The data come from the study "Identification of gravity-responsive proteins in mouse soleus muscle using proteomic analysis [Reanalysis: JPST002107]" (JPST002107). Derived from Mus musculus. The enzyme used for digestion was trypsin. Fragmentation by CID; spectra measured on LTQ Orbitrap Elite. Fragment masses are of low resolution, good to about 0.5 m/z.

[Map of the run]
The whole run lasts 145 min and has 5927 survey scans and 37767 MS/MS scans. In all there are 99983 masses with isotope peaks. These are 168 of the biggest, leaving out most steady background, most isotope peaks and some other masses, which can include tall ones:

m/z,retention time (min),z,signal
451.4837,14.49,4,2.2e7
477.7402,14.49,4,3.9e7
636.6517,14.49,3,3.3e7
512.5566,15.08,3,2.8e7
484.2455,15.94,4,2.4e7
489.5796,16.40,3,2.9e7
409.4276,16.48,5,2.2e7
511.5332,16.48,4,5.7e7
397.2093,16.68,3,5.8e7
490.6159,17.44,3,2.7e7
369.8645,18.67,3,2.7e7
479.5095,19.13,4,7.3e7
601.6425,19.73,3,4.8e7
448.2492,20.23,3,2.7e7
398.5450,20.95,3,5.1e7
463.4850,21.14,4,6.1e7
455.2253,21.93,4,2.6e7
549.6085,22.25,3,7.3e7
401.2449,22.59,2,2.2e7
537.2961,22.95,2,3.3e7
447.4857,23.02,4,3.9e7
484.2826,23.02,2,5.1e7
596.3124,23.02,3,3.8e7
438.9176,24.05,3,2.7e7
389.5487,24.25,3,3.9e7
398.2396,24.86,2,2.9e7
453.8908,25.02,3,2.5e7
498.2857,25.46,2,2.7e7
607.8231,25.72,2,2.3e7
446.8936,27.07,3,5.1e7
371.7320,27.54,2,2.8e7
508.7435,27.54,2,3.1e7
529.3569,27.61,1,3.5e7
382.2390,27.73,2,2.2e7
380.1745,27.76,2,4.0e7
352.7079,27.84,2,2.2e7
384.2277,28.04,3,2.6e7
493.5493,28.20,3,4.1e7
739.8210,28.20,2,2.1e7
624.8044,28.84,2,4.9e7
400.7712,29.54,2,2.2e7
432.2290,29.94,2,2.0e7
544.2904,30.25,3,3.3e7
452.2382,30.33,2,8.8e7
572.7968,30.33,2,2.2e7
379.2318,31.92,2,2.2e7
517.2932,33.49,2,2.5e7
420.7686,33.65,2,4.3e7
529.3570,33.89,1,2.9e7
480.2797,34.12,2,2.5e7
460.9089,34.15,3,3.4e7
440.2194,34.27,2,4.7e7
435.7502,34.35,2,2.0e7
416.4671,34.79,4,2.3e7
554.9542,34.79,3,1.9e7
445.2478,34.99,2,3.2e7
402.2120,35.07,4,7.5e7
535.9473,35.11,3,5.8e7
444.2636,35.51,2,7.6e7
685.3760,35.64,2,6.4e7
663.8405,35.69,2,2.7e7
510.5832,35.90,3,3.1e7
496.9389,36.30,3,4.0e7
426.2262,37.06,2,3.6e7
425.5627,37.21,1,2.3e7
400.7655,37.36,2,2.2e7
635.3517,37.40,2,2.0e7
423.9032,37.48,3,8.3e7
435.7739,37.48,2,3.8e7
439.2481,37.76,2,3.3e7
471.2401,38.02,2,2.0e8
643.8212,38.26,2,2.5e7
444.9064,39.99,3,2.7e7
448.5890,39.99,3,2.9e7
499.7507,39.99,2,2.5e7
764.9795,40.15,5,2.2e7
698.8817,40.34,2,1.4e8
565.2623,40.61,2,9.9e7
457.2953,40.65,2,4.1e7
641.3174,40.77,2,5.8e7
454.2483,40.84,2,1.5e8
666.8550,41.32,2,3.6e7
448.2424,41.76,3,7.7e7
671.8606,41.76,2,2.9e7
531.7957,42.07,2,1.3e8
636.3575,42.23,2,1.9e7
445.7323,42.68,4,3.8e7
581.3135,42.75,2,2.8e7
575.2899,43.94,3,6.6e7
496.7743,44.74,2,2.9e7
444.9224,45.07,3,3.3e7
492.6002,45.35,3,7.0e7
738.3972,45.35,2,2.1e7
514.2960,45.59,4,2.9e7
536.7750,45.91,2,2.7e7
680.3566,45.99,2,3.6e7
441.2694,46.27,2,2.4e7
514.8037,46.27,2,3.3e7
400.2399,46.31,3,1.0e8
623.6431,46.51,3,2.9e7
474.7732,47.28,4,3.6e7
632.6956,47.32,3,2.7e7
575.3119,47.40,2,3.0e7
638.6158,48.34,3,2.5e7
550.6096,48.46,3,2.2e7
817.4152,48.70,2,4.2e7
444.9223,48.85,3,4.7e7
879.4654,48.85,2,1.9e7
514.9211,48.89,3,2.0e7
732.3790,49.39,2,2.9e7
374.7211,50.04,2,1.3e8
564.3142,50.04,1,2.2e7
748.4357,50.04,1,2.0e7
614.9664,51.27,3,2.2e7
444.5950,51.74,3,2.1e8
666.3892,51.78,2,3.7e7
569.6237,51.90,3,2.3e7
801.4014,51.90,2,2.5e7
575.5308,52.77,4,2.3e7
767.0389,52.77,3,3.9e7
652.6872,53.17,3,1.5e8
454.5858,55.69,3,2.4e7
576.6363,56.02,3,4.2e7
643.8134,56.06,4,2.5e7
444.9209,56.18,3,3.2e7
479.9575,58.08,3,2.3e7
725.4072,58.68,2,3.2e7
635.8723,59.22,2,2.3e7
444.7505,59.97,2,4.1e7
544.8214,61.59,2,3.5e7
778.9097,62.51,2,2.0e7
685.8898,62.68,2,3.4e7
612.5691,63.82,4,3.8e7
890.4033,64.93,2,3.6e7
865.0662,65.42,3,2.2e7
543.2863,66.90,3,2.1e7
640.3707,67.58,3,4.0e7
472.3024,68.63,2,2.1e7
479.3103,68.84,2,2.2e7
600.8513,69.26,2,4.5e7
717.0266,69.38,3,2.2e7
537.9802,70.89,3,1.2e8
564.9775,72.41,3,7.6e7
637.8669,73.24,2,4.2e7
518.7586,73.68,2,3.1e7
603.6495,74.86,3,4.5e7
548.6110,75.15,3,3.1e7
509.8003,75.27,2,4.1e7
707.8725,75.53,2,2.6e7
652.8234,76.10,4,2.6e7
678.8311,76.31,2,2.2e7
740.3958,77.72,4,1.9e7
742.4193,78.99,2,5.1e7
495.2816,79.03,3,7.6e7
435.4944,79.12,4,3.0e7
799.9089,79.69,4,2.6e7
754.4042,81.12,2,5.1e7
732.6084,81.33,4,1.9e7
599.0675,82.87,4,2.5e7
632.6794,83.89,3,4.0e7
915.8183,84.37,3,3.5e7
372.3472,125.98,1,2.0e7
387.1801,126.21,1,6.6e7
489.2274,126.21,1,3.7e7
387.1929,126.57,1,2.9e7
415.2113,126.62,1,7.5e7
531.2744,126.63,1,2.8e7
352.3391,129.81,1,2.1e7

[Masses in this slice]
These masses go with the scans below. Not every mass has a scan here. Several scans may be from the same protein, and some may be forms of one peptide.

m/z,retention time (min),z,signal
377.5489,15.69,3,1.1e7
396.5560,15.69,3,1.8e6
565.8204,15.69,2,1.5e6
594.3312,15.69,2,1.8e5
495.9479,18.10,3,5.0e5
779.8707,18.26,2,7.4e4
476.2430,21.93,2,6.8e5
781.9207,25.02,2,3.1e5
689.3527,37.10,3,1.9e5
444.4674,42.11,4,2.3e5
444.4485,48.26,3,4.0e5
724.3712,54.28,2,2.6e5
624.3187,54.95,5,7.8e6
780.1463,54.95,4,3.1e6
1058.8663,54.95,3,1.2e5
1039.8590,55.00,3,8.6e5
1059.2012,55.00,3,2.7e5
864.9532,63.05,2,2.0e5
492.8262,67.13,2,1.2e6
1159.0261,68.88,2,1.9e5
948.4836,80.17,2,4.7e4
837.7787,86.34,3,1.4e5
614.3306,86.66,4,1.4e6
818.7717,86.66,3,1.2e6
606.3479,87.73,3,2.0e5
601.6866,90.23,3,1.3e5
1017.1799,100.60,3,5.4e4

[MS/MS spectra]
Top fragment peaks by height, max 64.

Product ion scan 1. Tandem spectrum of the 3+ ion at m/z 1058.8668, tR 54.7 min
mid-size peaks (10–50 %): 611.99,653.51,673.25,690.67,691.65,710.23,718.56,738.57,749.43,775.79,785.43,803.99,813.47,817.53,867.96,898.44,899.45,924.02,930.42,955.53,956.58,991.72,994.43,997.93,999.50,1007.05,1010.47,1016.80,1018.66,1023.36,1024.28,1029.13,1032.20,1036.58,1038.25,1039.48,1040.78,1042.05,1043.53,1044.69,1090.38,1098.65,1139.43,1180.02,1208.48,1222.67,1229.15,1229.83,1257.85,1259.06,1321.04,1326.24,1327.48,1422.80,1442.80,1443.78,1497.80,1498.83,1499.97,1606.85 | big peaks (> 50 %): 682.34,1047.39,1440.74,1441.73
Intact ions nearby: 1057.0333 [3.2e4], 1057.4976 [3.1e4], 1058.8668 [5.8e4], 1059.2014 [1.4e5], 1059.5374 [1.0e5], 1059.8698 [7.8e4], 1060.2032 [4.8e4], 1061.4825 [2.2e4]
Candidate: ALSDHH(cam)VYLEGTLLKPNMVTPGHAC(cam)TQK (unlikely); else (cam)-ALSDHHVYLEGTLLKPNMVTPGHAC(cam)TQK (unlikely); else ALSDH(cam)HVYLEGTLLKPNMVTPGHAC(cam)TQK (unlikely)
These differ only in where the modification sits.
From: Fructose-bisphosphate aldolase A (Aldoa, P05064), if the peptide is right
Ion assignments under the best match: b10++ at 611.99, b6 at 718.56, b14++ at 803.99, b7 at 817.53, b15++ at 867.96, y8 at 898.44, y8 13C at 899.45, y24+++ at 930.42, y9 at 999.50, b27+++ at 1010.47, y10 at 1098.65, b20++ at 1139.43, y21++ at 1180.02, b10 at 1222.67, y22++ at 1229.15, y23++ at 1326.24, y13 at 1440.74, b26-H2O++ at 1441.73, b14 at 1606.85

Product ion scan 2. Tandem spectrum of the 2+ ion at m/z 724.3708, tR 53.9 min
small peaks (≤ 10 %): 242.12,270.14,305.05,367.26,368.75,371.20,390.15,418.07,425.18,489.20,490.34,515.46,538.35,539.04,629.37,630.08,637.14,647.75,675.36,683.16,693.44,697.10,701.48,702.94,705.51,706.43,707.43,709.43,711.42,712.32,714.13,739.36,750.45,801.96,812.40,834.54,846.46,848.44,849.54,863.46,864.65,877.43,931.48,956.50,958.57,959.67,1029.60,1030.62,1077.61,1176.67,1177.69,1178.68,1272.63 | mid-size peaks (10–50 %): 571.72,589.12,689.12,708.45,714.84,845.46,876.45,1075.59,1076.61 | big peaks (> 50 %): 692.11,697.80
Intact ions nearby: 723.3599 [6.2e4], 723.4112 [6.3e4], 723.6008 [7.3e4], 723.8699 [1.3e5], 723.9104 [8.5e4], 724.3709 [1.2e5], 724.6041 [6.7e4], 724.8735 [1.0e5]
Candidate: (carb)-M(ox)DIAIHHPWIR (possible)
From: Alpha-crystallin B chain (Cryab, P23927), if the peptide is right
Ion assignments: y2-H2O at 270.14, y8++ at 515.46, y9++ or y4 at 571.72, y10++ at 629.37, y5 at 708.45, y5 13C at 709.43, y6 at 845.46, y6 13C at 846.46, b8-H2O at 956.50, y7 at 958.57, y7 13C at 959.67, y8 at 1029.60, y8 13C at 1030.62

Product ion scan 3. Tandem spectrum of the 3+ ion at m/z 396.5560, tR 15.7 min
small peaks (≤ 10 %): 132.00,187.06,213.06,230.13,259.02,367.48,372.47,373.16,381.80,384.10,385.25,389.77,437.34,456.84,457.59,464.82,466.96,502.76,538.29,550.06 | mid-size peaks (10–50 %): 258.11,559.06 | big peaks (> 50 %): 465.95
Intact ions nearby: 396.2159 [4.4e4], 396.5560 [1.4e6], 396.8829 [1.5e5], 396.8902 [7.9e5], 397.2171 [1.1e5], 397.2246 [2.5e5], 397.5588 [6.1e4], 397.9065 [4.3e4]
Candidate: AWGGK(cam)KENLK (unlikely); else AWGGKK(cam)ENLK (unlikely); else AWGGKKE(cam)NLK (unlikely)
These differ only in where the modification sits.
From: Fructose-bisphosphate aldolase A (Aldoa, P05064), if the peptide is right
Ion assignments under the best match: a2 at 230.13, b2 at 258.11, y9+++ at 373.16, b8++ at 464.82, y8++ at 465.95, y9++ at 559.06

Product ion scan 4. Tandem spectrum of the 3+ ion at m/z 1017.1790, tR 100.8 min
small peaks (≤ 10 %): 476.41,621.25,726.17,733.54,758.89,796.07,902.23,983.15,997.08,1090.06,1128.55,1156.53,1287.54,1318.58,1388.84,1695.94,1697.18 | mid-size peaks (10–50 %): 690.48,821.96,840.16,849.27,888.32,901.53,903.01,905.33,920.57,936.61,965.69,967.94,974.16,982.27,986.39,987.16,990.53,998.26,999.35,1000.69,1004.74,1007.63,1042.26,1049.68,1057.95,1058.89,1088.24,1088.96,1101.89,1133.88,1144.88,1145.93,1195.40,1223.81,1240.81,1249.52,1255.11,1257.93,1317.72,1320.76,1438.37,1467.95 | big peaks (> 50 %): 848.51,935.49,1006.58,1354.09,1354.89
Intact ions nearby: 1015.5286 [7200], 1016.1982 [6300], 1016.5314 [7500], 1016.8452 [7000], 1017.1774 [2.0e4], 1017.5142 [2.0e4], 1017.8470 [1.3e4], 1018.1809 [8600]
Candidate: VLELDN(deam)VKSEIIPMFSNLASDEQDSVR (possible); else VLELDNVKSEIIPMFSNLASDEQDSVR picked at isotope +1 (unlikely); else VLELDNVKSEIIPMFSN(deam)LASDEQDSVR (unlikely)
From: Serine/threonine-protein phosphatase 2A 65 kDa regulatory subunit A alpha isoform (Ppp2r1a, Q76MZ3), if the peptide is right
Ion assignments under the best match: y4 at 476.41, y6 at 733.54, y7 at 848.51, y16++ at 905.33, y8 at 935.49, y8 13C at 936.61, y9 at 1006.58, y9 13C at 1007.63, b20++ at 1101.89, b10 at 1128.55, y20++ at 1133.88, b22++ or b11-H2O at 1223.81, y22++ at 1240.81, y12 at 1320.76, b25++ at 1388.84, b26++ at 1438.37, y15 at 1695.94

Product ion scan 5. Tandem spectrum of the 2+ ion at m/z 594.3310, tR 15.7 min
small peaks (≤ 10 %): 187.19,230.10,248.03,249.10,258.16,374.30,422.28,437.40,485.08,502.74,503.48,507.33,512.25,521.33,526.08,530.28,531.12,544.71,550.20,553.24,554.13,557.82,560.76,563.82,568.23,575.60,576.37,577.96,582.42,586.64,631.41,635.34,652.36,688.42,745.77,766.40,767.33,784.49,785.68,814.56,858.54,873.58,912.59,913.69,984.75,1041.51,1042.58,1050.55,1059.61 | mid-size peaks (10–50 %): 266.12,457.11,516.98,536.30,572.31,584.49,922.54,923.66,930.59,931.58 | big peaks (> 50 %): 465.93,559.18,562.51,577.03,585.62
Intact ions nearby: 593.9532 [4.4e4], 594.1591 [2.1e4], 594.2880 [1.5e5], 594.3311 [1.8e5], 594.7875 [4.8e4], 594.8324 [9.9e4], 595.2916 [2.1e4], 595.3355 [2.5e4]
Candidate: AWGGKK(cam)ENLK (possible); else AWGGK(cam)KENLK (unlikely); else AWGGKKE(cam)NLK (unlikely)
These differ only in where the modification sits.
From: Fructose-bisphosphate aldolase A (Aldoa, P05064), if the peptide is right
Ion assignments under the best match: a2 at 230.10, b2 at 258.16, y3 at 374.30, y7++ at 437.40, y8++ at 465.93, y9++ at 559.18, parent-H2O++ at 585.62, y5 at 688.42, b7 at 814.56, y7 at 873.58, y8-H2O at 912.59, y8 at 930.59, y8 13C at 931.58, b9 at 1041.51, b9 13C at 1042.58

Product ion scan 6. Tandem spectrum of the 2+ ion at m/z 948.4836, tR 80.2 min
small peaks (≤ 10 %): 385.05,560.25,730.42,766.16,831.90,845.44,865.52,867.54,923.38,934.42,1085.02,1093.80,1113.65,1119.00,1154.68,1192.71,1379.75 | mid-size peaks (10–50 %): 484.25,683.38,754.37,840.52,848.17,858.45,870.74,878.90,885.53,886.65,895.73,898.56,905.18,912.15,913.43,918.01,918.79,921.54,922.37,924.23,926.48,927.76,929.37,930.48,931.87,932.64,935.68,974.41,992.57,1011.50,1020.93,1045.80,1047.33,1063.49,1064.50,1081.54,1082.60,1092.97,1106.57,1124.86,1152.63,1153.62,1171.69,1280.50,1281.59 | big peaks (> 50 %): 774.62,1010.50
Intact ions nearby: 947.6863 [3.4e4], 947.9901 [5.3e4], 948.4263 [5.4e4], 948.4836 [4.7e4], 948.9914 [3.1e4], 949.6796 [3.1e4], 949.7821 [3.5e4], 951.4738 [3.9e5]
Candidate: ISFPAVQAAPSFSNSFPK picked at isotope +1 (likely)
From: Tryptophan--tRNA ligase, cytoplasmic (Wars1, P32921), if the peptide is right
Ion assignments: y15++ at 774.62, y16++ at 848.17, b9-H2O at 867.54, b9 at 885.53, b9 13C at 886.65, y8 at 913.43, y9 at 1010.50, y9 13C at 1011.50, y10-H2O at 1063.49, y10-H2O 13C at 1064.50, y10 at 1081.54, y10 13C at 1082.60, y11 at 1152.63, y11 13C at 1153.62, y12 at 1280.50, y12 13C at 1281.59, y13 at 1379.75

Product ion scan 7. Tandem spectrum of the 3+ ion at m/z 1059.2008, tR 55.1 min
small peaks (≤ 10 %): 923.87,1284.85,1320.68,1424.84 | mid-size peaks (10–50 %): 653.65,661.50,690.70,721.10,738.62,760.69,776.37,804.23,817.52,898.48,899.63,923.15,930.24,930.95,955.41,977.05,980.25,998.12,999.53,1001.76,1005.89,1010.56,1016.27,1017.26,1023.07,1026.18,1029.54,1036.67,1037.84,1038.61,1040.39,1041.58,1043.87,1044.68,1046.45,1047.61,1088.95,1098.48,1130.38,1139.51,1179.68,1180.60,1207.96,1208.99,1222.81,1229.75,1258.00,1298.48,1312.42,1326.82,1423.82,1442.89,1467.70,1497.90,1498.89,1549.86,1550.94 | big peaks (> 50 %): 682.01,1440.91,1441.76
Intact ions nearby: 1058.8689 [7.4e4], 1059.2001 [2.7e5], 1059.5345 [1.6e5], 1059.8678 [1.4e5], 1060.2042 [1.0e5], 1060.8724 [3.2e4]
Candidate: ALSDHHVYLEGTLLK(cm)PNMVTPGHAC(cam)TQK (unlikely)
From: Fructose-bisphosphate aldolase A (Aldoa, P05064), if the peptide is right
Ion assignments: b6 at 661.50, y8 at 898.48, y8 13C at 899.63, y9 at 999.53, b9 at 1036.67, y10 at 1098.48, y21++ at 1208.99, y11 at 1229.75, b24++ at 1320.68, y23++ at 1326.82, y13 at 1440.91, y13 13C at 1441.76, b14 at 1549.86, b14 13C at 1550.94

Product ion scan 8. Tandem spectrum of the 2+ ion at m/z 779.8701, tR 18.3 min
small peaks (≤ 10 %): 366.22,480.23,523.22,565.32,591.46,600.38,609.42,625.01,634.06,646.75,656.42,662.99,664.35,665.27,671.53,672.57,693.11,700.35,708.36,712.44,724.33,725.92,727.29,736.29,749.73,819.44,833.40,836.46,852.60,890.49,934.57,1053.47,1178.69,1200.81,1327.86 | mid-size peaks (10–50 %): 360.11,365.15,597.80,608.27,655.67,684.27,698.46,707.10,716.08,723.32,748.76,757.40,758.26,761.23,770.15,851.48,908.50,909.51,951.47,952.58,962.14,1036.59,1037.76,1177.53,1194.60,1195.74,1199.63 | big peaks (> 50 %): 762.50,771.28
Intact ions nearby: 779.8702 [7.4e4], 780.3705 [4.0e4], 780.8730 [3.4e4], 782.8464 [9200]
Candidate: C(cam)AQYK(cam)KDGADFAK (possible); else C(cam)AQYKK(cam)DGADFAK (unlikely)
These differ only in where the modification sits.
From: Fructose-bisphosphate aldolase A (Aldoa, P05064) (or a close relative), if the peptide is right
Ion assignments under the best match: b3 at 360.11, y3 at 365.15, y3 13C at 366.22, y4 at 480.23, b4 at 523.22, b10++ at 597.80, y10++ at 600.38, y6 at 608.27, y6 13C at 609.42, y11++ at 664.35, b11++ at 671.53, b12++ at 707.10, b5 at 708.36, y7 at 723.32, y7 13C at 724.33, parent-H2O++ at 771.28, b6-NH3 at 819.44, y8-H2O at 833.40, b6 at 836.46, y8 at 851.48, y8 13C at 852.60, b7-NH3 at 934.57, b7 at 951.47, b7 13C at 952.58, y9 at 1036.59, y9 13C at 1037.76, b10-NH3 at 1177.53, b10-NH3 13C at 1178.69, b10 at 1194.60, b10 13C at 1195.74, y10 at 1199.63, y10 13C at 1200.81

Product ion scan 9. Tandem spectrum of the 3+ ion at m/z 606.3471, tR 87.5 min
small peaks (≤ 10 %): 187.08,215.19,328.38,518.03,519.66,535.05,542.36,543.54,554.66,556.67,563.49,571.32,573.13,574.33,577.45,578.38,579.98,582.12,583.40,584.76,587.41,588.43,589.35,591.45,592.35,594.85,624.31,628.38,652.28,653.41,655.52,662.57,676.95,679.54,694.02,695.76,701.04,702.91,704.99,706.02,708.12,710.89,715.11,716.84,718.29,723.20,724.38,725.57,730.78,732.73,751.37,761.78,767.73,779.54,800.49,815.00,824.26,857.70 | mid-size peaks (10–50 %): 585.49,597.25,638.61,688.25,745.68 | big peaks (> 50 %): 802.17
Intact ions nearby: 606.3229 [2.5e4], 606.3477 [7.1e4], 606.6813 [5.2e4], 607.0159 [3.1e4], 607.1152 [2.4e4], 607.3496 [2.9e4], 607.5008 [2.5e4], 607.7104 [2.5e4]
Candidate: TLIDVLQPLIAEHQAR (probable)
From: Tryptophan--tRNA ligase, cytoplasmic (Wars1, P32921)
Ion assignments: b2 at 215.19, y14+++ at 535.05, b5 at 542.36, y11++ at 638.61, b6 at 655.52, y12++ at 688.25, y13++ at 745.68, y14++ at 802.17

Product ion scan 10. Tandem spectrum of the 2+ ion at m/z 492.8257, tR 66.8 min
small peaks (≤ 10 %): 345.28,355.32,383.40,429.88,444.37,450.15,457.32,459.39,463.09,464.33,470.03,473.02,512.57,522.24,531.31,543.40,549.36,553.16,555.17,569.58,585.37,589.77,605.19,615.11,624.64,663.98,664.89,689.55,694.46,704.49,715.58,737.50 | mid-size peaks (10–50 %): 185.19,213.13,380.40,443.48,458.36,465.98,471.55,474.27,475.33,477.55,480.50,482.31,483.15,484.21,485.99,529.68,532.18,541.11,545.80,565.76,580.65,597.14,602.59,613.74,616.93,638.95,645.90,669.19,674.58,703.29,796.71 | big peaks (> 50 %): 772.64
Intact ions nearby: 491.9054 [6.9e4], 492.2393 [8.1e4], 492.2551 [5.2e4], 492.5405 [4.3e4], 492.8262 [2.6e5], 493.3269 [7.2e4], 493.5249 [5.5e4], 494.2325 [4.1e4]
Candidate: VLGLTLLQK (confident)
From: Lactoylglutathione lyase (Glo1, Q9CPU0)
Ion assignments: a2 at 185.19, b2 at 213.13, b4 at 383.40, y8++ at 443.48, y5-NH3 at 585.37, y5 at 602.59, y6 at 715.58, y7 at 772.64

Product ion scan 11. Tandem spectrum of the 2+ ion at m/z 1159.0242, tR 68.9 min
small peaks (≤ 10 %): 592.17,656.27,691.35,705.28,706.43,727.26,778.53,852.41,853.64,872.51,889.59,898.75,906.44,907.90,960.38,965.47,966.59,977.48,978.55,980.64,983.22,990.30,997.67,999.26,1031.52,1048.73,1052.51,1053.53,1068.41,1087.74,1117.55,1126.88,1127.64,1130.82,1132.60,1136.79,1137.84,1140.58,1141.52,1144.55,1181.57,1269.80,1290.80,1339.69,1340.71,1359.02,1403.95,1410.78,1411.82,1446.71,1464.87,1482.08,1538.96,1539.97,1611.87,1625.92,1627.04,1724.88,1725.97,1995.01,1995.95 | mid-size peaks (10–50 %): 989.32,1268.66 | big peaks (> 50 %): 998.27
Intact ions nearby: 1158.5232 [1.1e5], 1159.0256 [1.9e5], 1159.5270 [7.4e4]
Candidate: YTPSNESGAAASESLFISN(deam)HAY (probable)
From: a variant or close relative of Fructose-bisphosphate aldolase A (Aldoa, P05064)
Ion assignments: y5 at 592.17, y6 at 705.28, y6 13C at 706.43, y7 at 852.41, y8 at 965.47, y8 13C at 966.59, y9 at 1052.51, y9 13C at 1053.53, y10 at 1181.57, y11 at 1268.66, y11 13C at 1269.80, y12 at 1339.69, y12 13C at 1340.71, y13 at 1410.78, y13 13C at 1411.82, y15 at 1538.96, y15 13C at 1539.97, y16 at 1625.92, y16 13C at 1627.04

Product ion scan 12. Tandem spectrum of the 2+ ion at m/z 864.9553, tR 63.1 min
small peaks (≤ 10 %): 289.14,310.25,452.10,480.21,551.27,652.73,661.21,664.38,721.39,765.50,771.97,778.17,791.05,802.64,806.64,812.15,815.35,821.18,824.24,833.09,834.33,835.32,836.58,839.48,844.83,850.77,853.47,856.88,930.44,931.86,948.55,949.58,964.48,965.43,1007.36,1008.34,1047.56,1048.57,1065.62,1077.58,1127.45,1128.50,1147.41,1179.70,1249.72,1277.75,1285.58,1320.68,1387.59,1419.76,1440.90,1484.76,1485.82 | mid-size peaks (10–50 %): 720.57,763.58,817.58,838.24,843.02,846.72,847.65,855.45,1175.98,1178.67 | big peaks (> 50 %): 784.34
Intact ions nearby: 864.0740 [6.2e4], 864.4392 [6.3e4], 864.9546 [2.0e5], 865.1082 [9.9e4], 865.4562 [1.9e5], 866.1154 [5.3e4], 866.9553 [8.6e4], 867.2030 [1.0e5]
Candidate: C(cam)QYVTEK(cam)VLAAVYK (likely); else C(cam)QYVTE(cam)KVLAAVYK (unlikely)
These differ only in where the modification sits.
From: Fructose-bisphosphate aldolase A (Aldoa, P05064) (or a close relative), if the peptide is right
Ion assignments under the best match: b2 at 289.14, y2 at 310.25, b3 at 452.10, y4 at 480.21, y6 at 664.38, y7 at 763.58, parent-H2O++ at 855.45, y8 at 948.55, b8-H2O at 1047.56, b8 at 1065.62, y9 at 1077.58, y10 at 1178.67, y10 13C at 1179.70, b10 at 1249.72, y11 at 1277.75, b11 at 1320.68, b12 at 1419.76, y12 at 1440.90

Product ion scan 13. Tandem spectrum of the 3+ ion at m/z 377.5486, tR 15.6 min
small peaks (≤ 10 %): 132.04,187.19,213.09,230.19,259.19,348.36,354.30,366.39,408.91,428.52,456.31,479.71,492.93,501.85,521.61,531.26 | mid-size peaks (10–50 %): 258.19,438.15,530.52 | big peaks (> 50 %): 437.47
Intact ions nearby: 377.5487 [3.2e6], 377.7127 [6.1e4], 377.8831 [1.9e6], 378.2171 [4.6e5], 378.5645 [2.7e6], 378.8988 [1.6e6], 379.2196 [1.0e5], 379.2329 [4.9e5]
Candidate: AWGGKKENLK (confident)
From: Fructose-bisphosphate aldolase A (Aldoa, P05064)
Ion assignments: a2 at 230.19, b2 at 258.19, y8-H2O++ at 428.52, y8++ at 437.47, y9++ at 530.52

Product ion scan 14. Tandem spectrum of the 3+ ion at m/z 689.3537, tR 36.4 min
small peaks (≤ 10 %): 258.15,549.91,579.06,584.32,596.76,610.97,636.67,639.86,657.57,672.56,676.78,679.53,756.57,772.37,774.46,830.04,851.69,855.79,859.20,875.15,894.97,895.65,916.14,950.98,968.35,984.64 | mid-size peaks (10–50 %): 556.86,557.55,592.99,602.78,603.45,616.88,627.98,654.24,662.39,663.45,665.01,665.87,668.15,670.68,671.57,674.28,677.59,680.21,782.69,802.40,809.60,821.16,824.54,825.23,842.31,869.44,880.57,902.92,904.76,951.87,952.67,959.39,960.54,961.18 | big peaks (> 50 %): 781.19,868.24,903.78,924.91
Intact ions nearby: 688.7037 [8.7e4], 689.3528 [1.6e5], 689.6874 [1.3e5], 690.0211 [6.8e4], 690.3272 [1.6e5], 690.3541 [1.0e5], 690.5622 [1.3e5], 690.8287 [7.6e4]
Candidate: AWGGKEENLKAAQEEYIK picked at isotope +2 (confident)
From: a variant or close relative of Fructose-bisphosphate aldolase A (Aldoa, P05064)
Ion assignments: b2 at 258.15, b10++ at 557.55, b11++ at 592.99, y11++ at 654.24, y6 at 809.60, y7 at 880.57, y16-H2O++ at 894.97, b16++ at 902.92, y16++ at 903.78, b17++ at 959.39

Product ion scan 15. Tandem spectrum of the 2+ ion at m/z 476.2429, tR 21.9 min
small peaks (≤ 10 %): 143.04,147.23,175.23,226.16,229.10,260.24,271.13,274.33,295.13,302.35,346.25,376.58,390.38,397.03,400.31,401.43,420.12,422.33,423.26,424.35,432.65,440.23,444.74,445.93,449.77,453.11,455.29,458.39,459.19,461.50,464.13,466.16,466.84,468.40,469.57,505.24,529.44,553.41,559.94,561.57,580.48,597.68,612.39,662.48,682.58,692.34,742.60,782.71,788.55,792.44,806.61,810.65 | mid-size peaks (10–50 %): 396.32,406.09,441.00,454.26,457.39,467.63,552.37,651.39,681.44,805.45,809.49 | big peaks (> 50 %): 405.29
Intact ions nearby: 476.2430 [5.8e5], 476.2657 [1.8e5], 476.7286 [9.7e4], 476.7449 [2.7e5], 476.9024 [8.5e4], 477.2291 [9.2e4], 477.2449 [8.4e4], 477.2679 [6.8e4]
Candidate: AAQEEYIK (confident)
From: Fructose-bisphosphate aldolase A (Aldoa, P05064)
Ion assignments: b2 at 143.04, y1 at 147.23, y2 at 260.24, b3 at 271.13, y6-H2O++ at 396.32, b4 at 400.31, y3-H2O or y6++ at 405.29, y3 at 423.26, y7++ at 441.00, parent-H2O++ at 467.63, y4 at 552.37, y4 13C at 553.41, y5 at 681.44, y5 13C at 682.58, b6 at 692.34, y6-NH3 at 792.44, b7 at 805.45, b7 13C at 806.61, y6 at 809.49, y6 13C at 810.65

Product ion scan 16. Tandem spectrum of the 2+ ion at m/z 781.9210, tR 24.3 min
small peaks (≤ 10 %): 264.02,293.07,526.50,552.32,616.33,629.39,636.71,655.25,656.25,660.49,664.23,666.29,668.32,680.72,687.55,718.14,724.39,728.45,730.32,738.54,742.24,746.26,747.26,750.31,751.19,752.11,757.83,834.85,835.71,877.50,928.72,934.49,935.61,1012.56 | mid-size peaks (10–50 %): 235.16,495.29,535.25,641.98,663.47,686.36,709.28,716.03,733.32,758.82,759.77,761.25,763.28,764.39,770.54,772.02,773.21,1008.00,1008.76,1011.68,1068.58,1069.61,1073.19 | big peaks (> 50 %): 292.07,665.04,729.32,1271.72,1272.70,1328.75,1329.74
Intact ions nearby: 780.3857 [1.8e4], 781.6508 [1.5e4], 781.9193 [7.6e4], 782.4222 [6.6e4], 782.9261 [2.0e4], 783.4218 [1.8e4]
Candidate: PHPYPALTPEQK(cam)K (possible); else PHPYPALTPE(cam)QKK (unlikely)
These differ only in where the modification sits.
From: Fructose-bisphosphate aldolase A (Aldoa, P05064), if the peptide is right
Ion assignments under the best match: b2 at 235.16, b4 at 495.29, b10++ at 552.32, b6 at 663.47, y11++ at 665.04, y5-H2O at 668.32, y5 at 686.36, y5 13C at 687.55, y12-H2O++ at 724.39, y12++ at 733.32, b8 at 877.50, y9 at 1068.58, y9 13C at 1069.61, y11 at 1328.75, y11 13C at 1329.74

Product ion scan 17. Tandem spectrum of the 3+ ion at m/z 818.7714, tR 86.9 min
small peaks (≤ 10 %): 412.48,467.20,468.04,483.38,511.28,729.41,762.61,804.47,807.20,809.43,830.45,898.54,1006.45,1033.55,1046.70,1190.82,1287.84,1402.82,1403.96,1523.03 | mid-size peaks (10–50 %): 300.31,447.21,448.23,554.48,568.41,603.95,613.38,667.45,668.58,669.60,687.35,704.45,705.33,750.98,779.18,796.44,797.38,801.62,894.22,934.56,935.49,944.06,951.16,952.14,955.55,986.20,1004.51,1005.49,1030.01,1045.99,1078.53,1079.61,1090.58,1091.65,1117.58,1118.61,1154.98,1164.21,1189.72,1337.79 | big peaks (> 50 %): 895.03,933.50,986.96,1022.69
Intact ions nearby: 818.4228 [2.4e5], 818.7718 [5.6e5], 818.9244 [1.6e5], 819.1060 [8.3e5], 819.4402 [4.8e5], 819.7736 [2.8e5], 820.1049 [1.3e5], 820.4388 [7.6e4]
Candidate: KGLIAAIC(cam)AGPTALLAHEVGFGC(cam)K (confident)
From: Parkinson disease protein 7 homolog (Park7, Q99LX0)
Ion assignments: b4 at 412.48, b5 at 483.38, y4 at 511.28, b6 at 554.48, y5 at 568.41, b13-H2O++ at 603.95, y6 or b7 at 667.45, b14++ at 669.60, y15++ at 779.18, y7 at 796.44, b17++ at 830.45, b9 at 898.54, y8 at 933.50, y8 13C at 934.56, b19++ at 944.06, y18++ at 951.16, b10 at 955.55, y19++ at 986.96, y9 at 1004.51, y9 13C at 1005.49, y21++ at 1078.53, y10 at 1117.58, y10 13C at 1118.61, b14 at 1337.79, y13 at 1402.82, y13 13C at 1403.96

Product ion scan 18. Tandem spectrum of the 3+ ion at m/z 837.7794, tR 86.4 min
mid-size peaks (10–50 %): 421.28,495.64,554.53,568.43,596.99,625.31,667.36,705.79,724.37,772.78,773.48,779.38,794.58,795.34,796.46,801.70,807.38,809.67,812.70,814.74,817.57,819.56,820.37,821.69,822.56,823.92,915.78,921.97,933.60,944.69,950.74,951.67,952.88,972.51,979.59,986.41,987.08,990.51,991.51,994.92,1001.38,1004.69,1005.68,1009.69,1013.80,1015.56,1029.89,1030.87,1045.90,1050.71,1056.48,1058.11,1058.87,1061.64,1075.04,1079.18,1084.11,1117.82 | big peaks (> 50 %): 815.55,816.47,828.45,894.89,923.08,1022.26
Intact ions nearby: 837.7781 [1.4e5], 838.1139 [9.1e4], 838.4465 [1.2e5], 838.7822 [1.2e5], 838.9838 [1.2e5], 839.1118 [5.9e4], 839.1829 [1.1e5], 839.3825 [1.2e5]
Candidate: K(cam)GLIAAIC(cam)AGPTALLAHEVGFGC(cam)K (unlikely); else (cam)-KGLIAAIC(cam)AGPTALLAHEVGFGC(cam)K (unlikely); else KGLIAAIC(cam)AGPTALLAH(cam)EVGFGC(cam)K (unlikely)
These differ only in where the modification sits.
From: Parkinson disease protein 7 homolog (Park7, Q99LX0), if the peptide is right
Ion assignments under the best match: y5 at 568.43, y17+++ or b12-H2O++ at 596.99, y6 at 667.36, y7-NH3 or y15++ at 779.38, y16++ at 814.74, y17++ at 894.89, b18++ at 923.08, y8 at 933.60, y19++ at 986.41, b20++ at 1001.38, y9 at 1004.69, y9 13C at 1005.68, y20++ at 1022.26, y10 at 1117.82

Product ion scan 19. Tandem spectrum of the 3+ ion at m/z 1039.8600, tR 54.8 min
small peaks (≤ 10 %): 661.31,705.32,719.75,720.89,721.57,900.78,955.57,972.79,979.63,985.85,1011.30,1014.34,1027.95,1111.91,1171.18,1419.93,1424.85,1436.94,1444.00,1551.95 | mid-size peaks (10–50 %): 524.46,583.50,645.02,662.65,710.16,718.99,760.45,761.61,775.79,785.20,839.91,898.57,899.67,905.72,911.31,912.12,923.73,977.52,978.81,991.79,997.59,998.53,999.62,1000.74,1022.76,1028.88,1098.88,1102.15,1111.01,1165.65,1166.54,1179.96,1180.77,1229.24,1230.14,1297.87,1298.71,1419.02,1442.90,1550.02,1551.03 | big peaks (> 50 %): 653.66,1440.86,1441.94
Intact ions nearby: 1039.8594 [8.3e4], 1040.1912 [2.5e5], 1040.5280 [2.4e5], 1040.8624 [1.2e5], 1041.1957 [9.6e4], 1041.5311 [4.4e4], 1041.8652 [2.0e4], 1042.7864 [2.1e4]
Candidate: ALSDHHVYLEGTLLKPNMVTPGHAC(cam)TQK (probable)
From: Fructose-bisphosphate aldolase A (Aldoa, P05064)
Ion assignments: b5 at 524.46, b10++ at 583.50, b6 at 661.31, b12++ at 662.65, b13++ at 718.99, b7 at 760.45, b14++ at 775.79, y14++ at 785.20, b15++ at 839.91, y8 at 898.57, y8 13C at 899.67, y26-H2O+++ at 972.79, y9 at 999.62, y9 13C at 1000.74, b20++ at 1111.01, b10 at 1165.65, b10 13C at 1166.54, y21++ at 1179.96, y22++ at 1229.24, y23++ at 1297.87, b13 at 1436.94, y13 at 1440.86, y13 13C at 1441.94, b14 at 1550.02

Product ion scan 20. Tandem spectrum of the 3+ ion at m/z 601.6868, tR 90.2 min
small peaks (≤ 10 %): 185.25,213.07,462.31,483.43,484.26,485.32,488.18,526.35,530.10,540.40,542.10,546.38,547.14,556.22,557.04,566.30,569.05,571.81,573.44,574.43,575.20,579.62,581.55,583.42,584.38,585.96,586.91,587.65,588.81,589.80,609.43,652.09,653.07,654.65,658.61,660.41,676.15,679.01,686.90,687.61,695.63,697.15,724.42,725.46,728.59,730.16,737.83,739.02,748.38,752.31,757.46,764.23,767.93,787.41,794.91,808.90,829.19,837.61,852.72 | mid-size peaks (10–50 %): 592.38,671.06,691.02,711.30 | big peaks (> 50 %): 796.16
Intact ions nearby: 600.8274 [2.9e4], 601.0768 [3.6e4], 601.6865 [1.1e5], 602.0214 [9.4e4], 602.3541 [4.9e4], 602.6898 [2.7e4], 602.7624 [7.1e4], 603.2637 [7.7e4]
Candidate: VLGLTLLQKLDFPAM(ox)K (confident)
From: Lactoylglutathione lyase (Glo1, Q9CPU0)
Ion assignments: a2 at 185.25, b2 at 213.07, y8++ at 483.43, y5-NH3 at 592.38, y5 at 609.43, y11++ at 660.41, b12++ at 671.06, y12++ or b13-H2O++ at 711.30, y6 at 724.42, y6 13C at 725.46, y14++ at 796.16, b15++ at 829.19, y15++ at 852.72

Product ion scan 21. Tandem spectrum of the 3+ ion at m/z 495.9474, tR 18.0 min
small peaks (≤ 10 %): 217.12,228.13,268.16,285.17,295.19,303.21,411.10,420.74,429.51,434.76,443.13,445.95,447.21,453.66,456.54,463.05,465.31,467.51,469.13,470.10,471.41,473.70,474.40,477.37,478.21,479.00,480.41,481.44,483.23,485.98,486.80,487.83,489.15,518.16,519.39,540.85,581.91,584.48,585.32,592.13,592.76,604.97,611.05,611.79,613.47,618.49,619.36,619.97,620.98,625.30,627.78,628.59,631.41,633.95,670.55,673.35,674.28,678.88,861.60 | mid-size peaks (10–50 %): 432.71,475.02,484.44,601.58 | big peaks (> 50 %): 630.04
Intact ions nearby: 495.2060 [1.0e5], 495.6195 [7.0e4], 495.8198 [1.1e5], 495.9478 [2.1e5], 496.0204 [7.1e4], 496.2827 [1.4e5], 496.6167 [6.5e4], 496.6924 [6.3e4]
Candidate: VKPDK(cam)SGVVTDGVK (unlikely); else VK(cam)PDKSGVVTDGVK (unlikely); else (cam)-VKPDKSGVVTDGVK (unlikely); else VKPD(cam)KSGVVTDGVK (unlikely)
These differ only in where the modification sits.
From: Electron transfer flavoprotein subunit beta (Etfb, Q9DCW4), if the peptide is right
Ion assignments under the best match: y3 at 303.21, b9++ at 484.44, y5 at 519.39, y6 at 618.49, y6 13C at 619.36, b12++ or y12-H2O++ at 620.98, y12++ at 630.04

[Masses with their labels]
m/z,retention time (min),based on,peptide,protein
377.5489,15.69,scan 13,AWGGKKENLK,Aldoa
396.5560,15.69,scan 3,AWGGK(cam)KENLK (only a guess),"Aldoa, if the peptide is right"
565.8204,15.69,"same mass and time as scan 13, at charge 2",AWGGKKENLK,Aldoa
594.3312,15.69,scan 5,AWGGKK(cam)ENLK (only a guess),"Aldoa, if the peptide is right"
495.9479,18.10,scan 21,VKPDK(cam)SGVVTDGVK (only a guess),"Etfb, if the peptide is right"
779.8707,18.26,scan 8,C(cam)AQYK(cam)KDGADFAK (uncertain),"Aldoa (or a close relative), if the peptide is right"
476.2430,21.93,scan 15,AAQEEYIK,Aldoa
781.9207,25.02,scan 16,PHPYPALTPEQK(cam)K (only a guess),"Aldoa, if the peptide is right"
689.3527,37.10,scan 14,AWGGKEENLKAAQEEYIK picked at isotope +2,a variant or close relative of Aldoa
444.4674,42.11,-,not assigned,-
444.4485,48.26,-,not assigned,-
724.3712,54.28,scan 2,(carb)-M(ox)DIAIHHPWIR (only a guess),"Cryab, if the peptide is right"
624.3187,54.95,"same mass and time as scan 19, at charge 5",ALSDHHVYLEGTLLKPNMVTPGHAC(cam)TQK,Aldoa
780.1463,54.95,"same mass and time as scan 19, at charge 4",ALSDHHVYLEGTLLKPNMVTPGHAC(cam)TQK,Aldoa
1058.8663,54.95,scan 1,ALSDHH(cam)VYLEGTLLKPNMVTPGHAC(cam)TQK (only a guess),"Aldoa, if the peptide is right"
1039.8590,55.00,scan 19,ALSDHHVYLEGTLLKPNMVTPGHAC(cam)TQK,Aldoa
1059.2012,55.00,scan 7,ALSDHHVYLEGTLLK(cm)PNMVTPGHAC(cam)TQK (only a guess),"Aldoa, if the peptide is right"
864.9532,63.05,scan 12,C(cam)QYVTEK(cam)VLAAVYK (uncertain),"Aldoa (or a close relative), if the peptide is right"
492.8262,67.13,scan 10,VLGLTLLQK,Glo1
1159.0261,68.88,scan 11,YTPSNESGAAASESLFISN(deam)HAY,a variant or close relative of Aldoa
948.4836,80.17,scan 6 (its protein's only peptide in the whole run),ISFPAVQAAPSFSNSFPK picked at isotope +1 (uncertain),"Wars1, if the peptide is right (rests on one peptide)"
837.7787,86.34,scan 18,K(cam)GLIAAIC(cam)AGPTALLAHEVGFGC(cam)K (only a guess),"Park7, if the peptide is right"
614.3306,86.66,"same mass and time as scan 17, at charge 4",KGLIAAIC(cam)AGPTALLAHEVGFGC(cam)K,Park7
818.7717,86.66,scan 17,KGLIAAIC(cam)AGPTALLAHEVGFGC(cam)K,Park7
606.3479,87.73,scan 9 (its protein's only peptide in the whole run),TLIDVLQPLIAEHQAR,Wars1 (rests on one peptide)
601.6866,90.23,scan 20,VLGLTLLQKLDFPAM(ox)K,Glo1
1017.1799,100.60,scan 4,VLELDN(deam)VKSEIIPMFSNLASDEQDSVR (uncertain),"Ppp2r1a, if the peptide is right"

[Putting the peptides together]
- Scans 10 and 20: 2 peptides of Lactoylglutathione lyase (Glo1, Q9CPU0). These scans cover residues 52-67 of its 184 residues.
- Scans 11, 13, 14, 15 and 19: 5 peptides of Fructose-bisphosphate aldolase A (Aldoa, P05064) or of its close relatives. Scans 1, 3, 5, 7, 8, 12 and 16 may belong here too.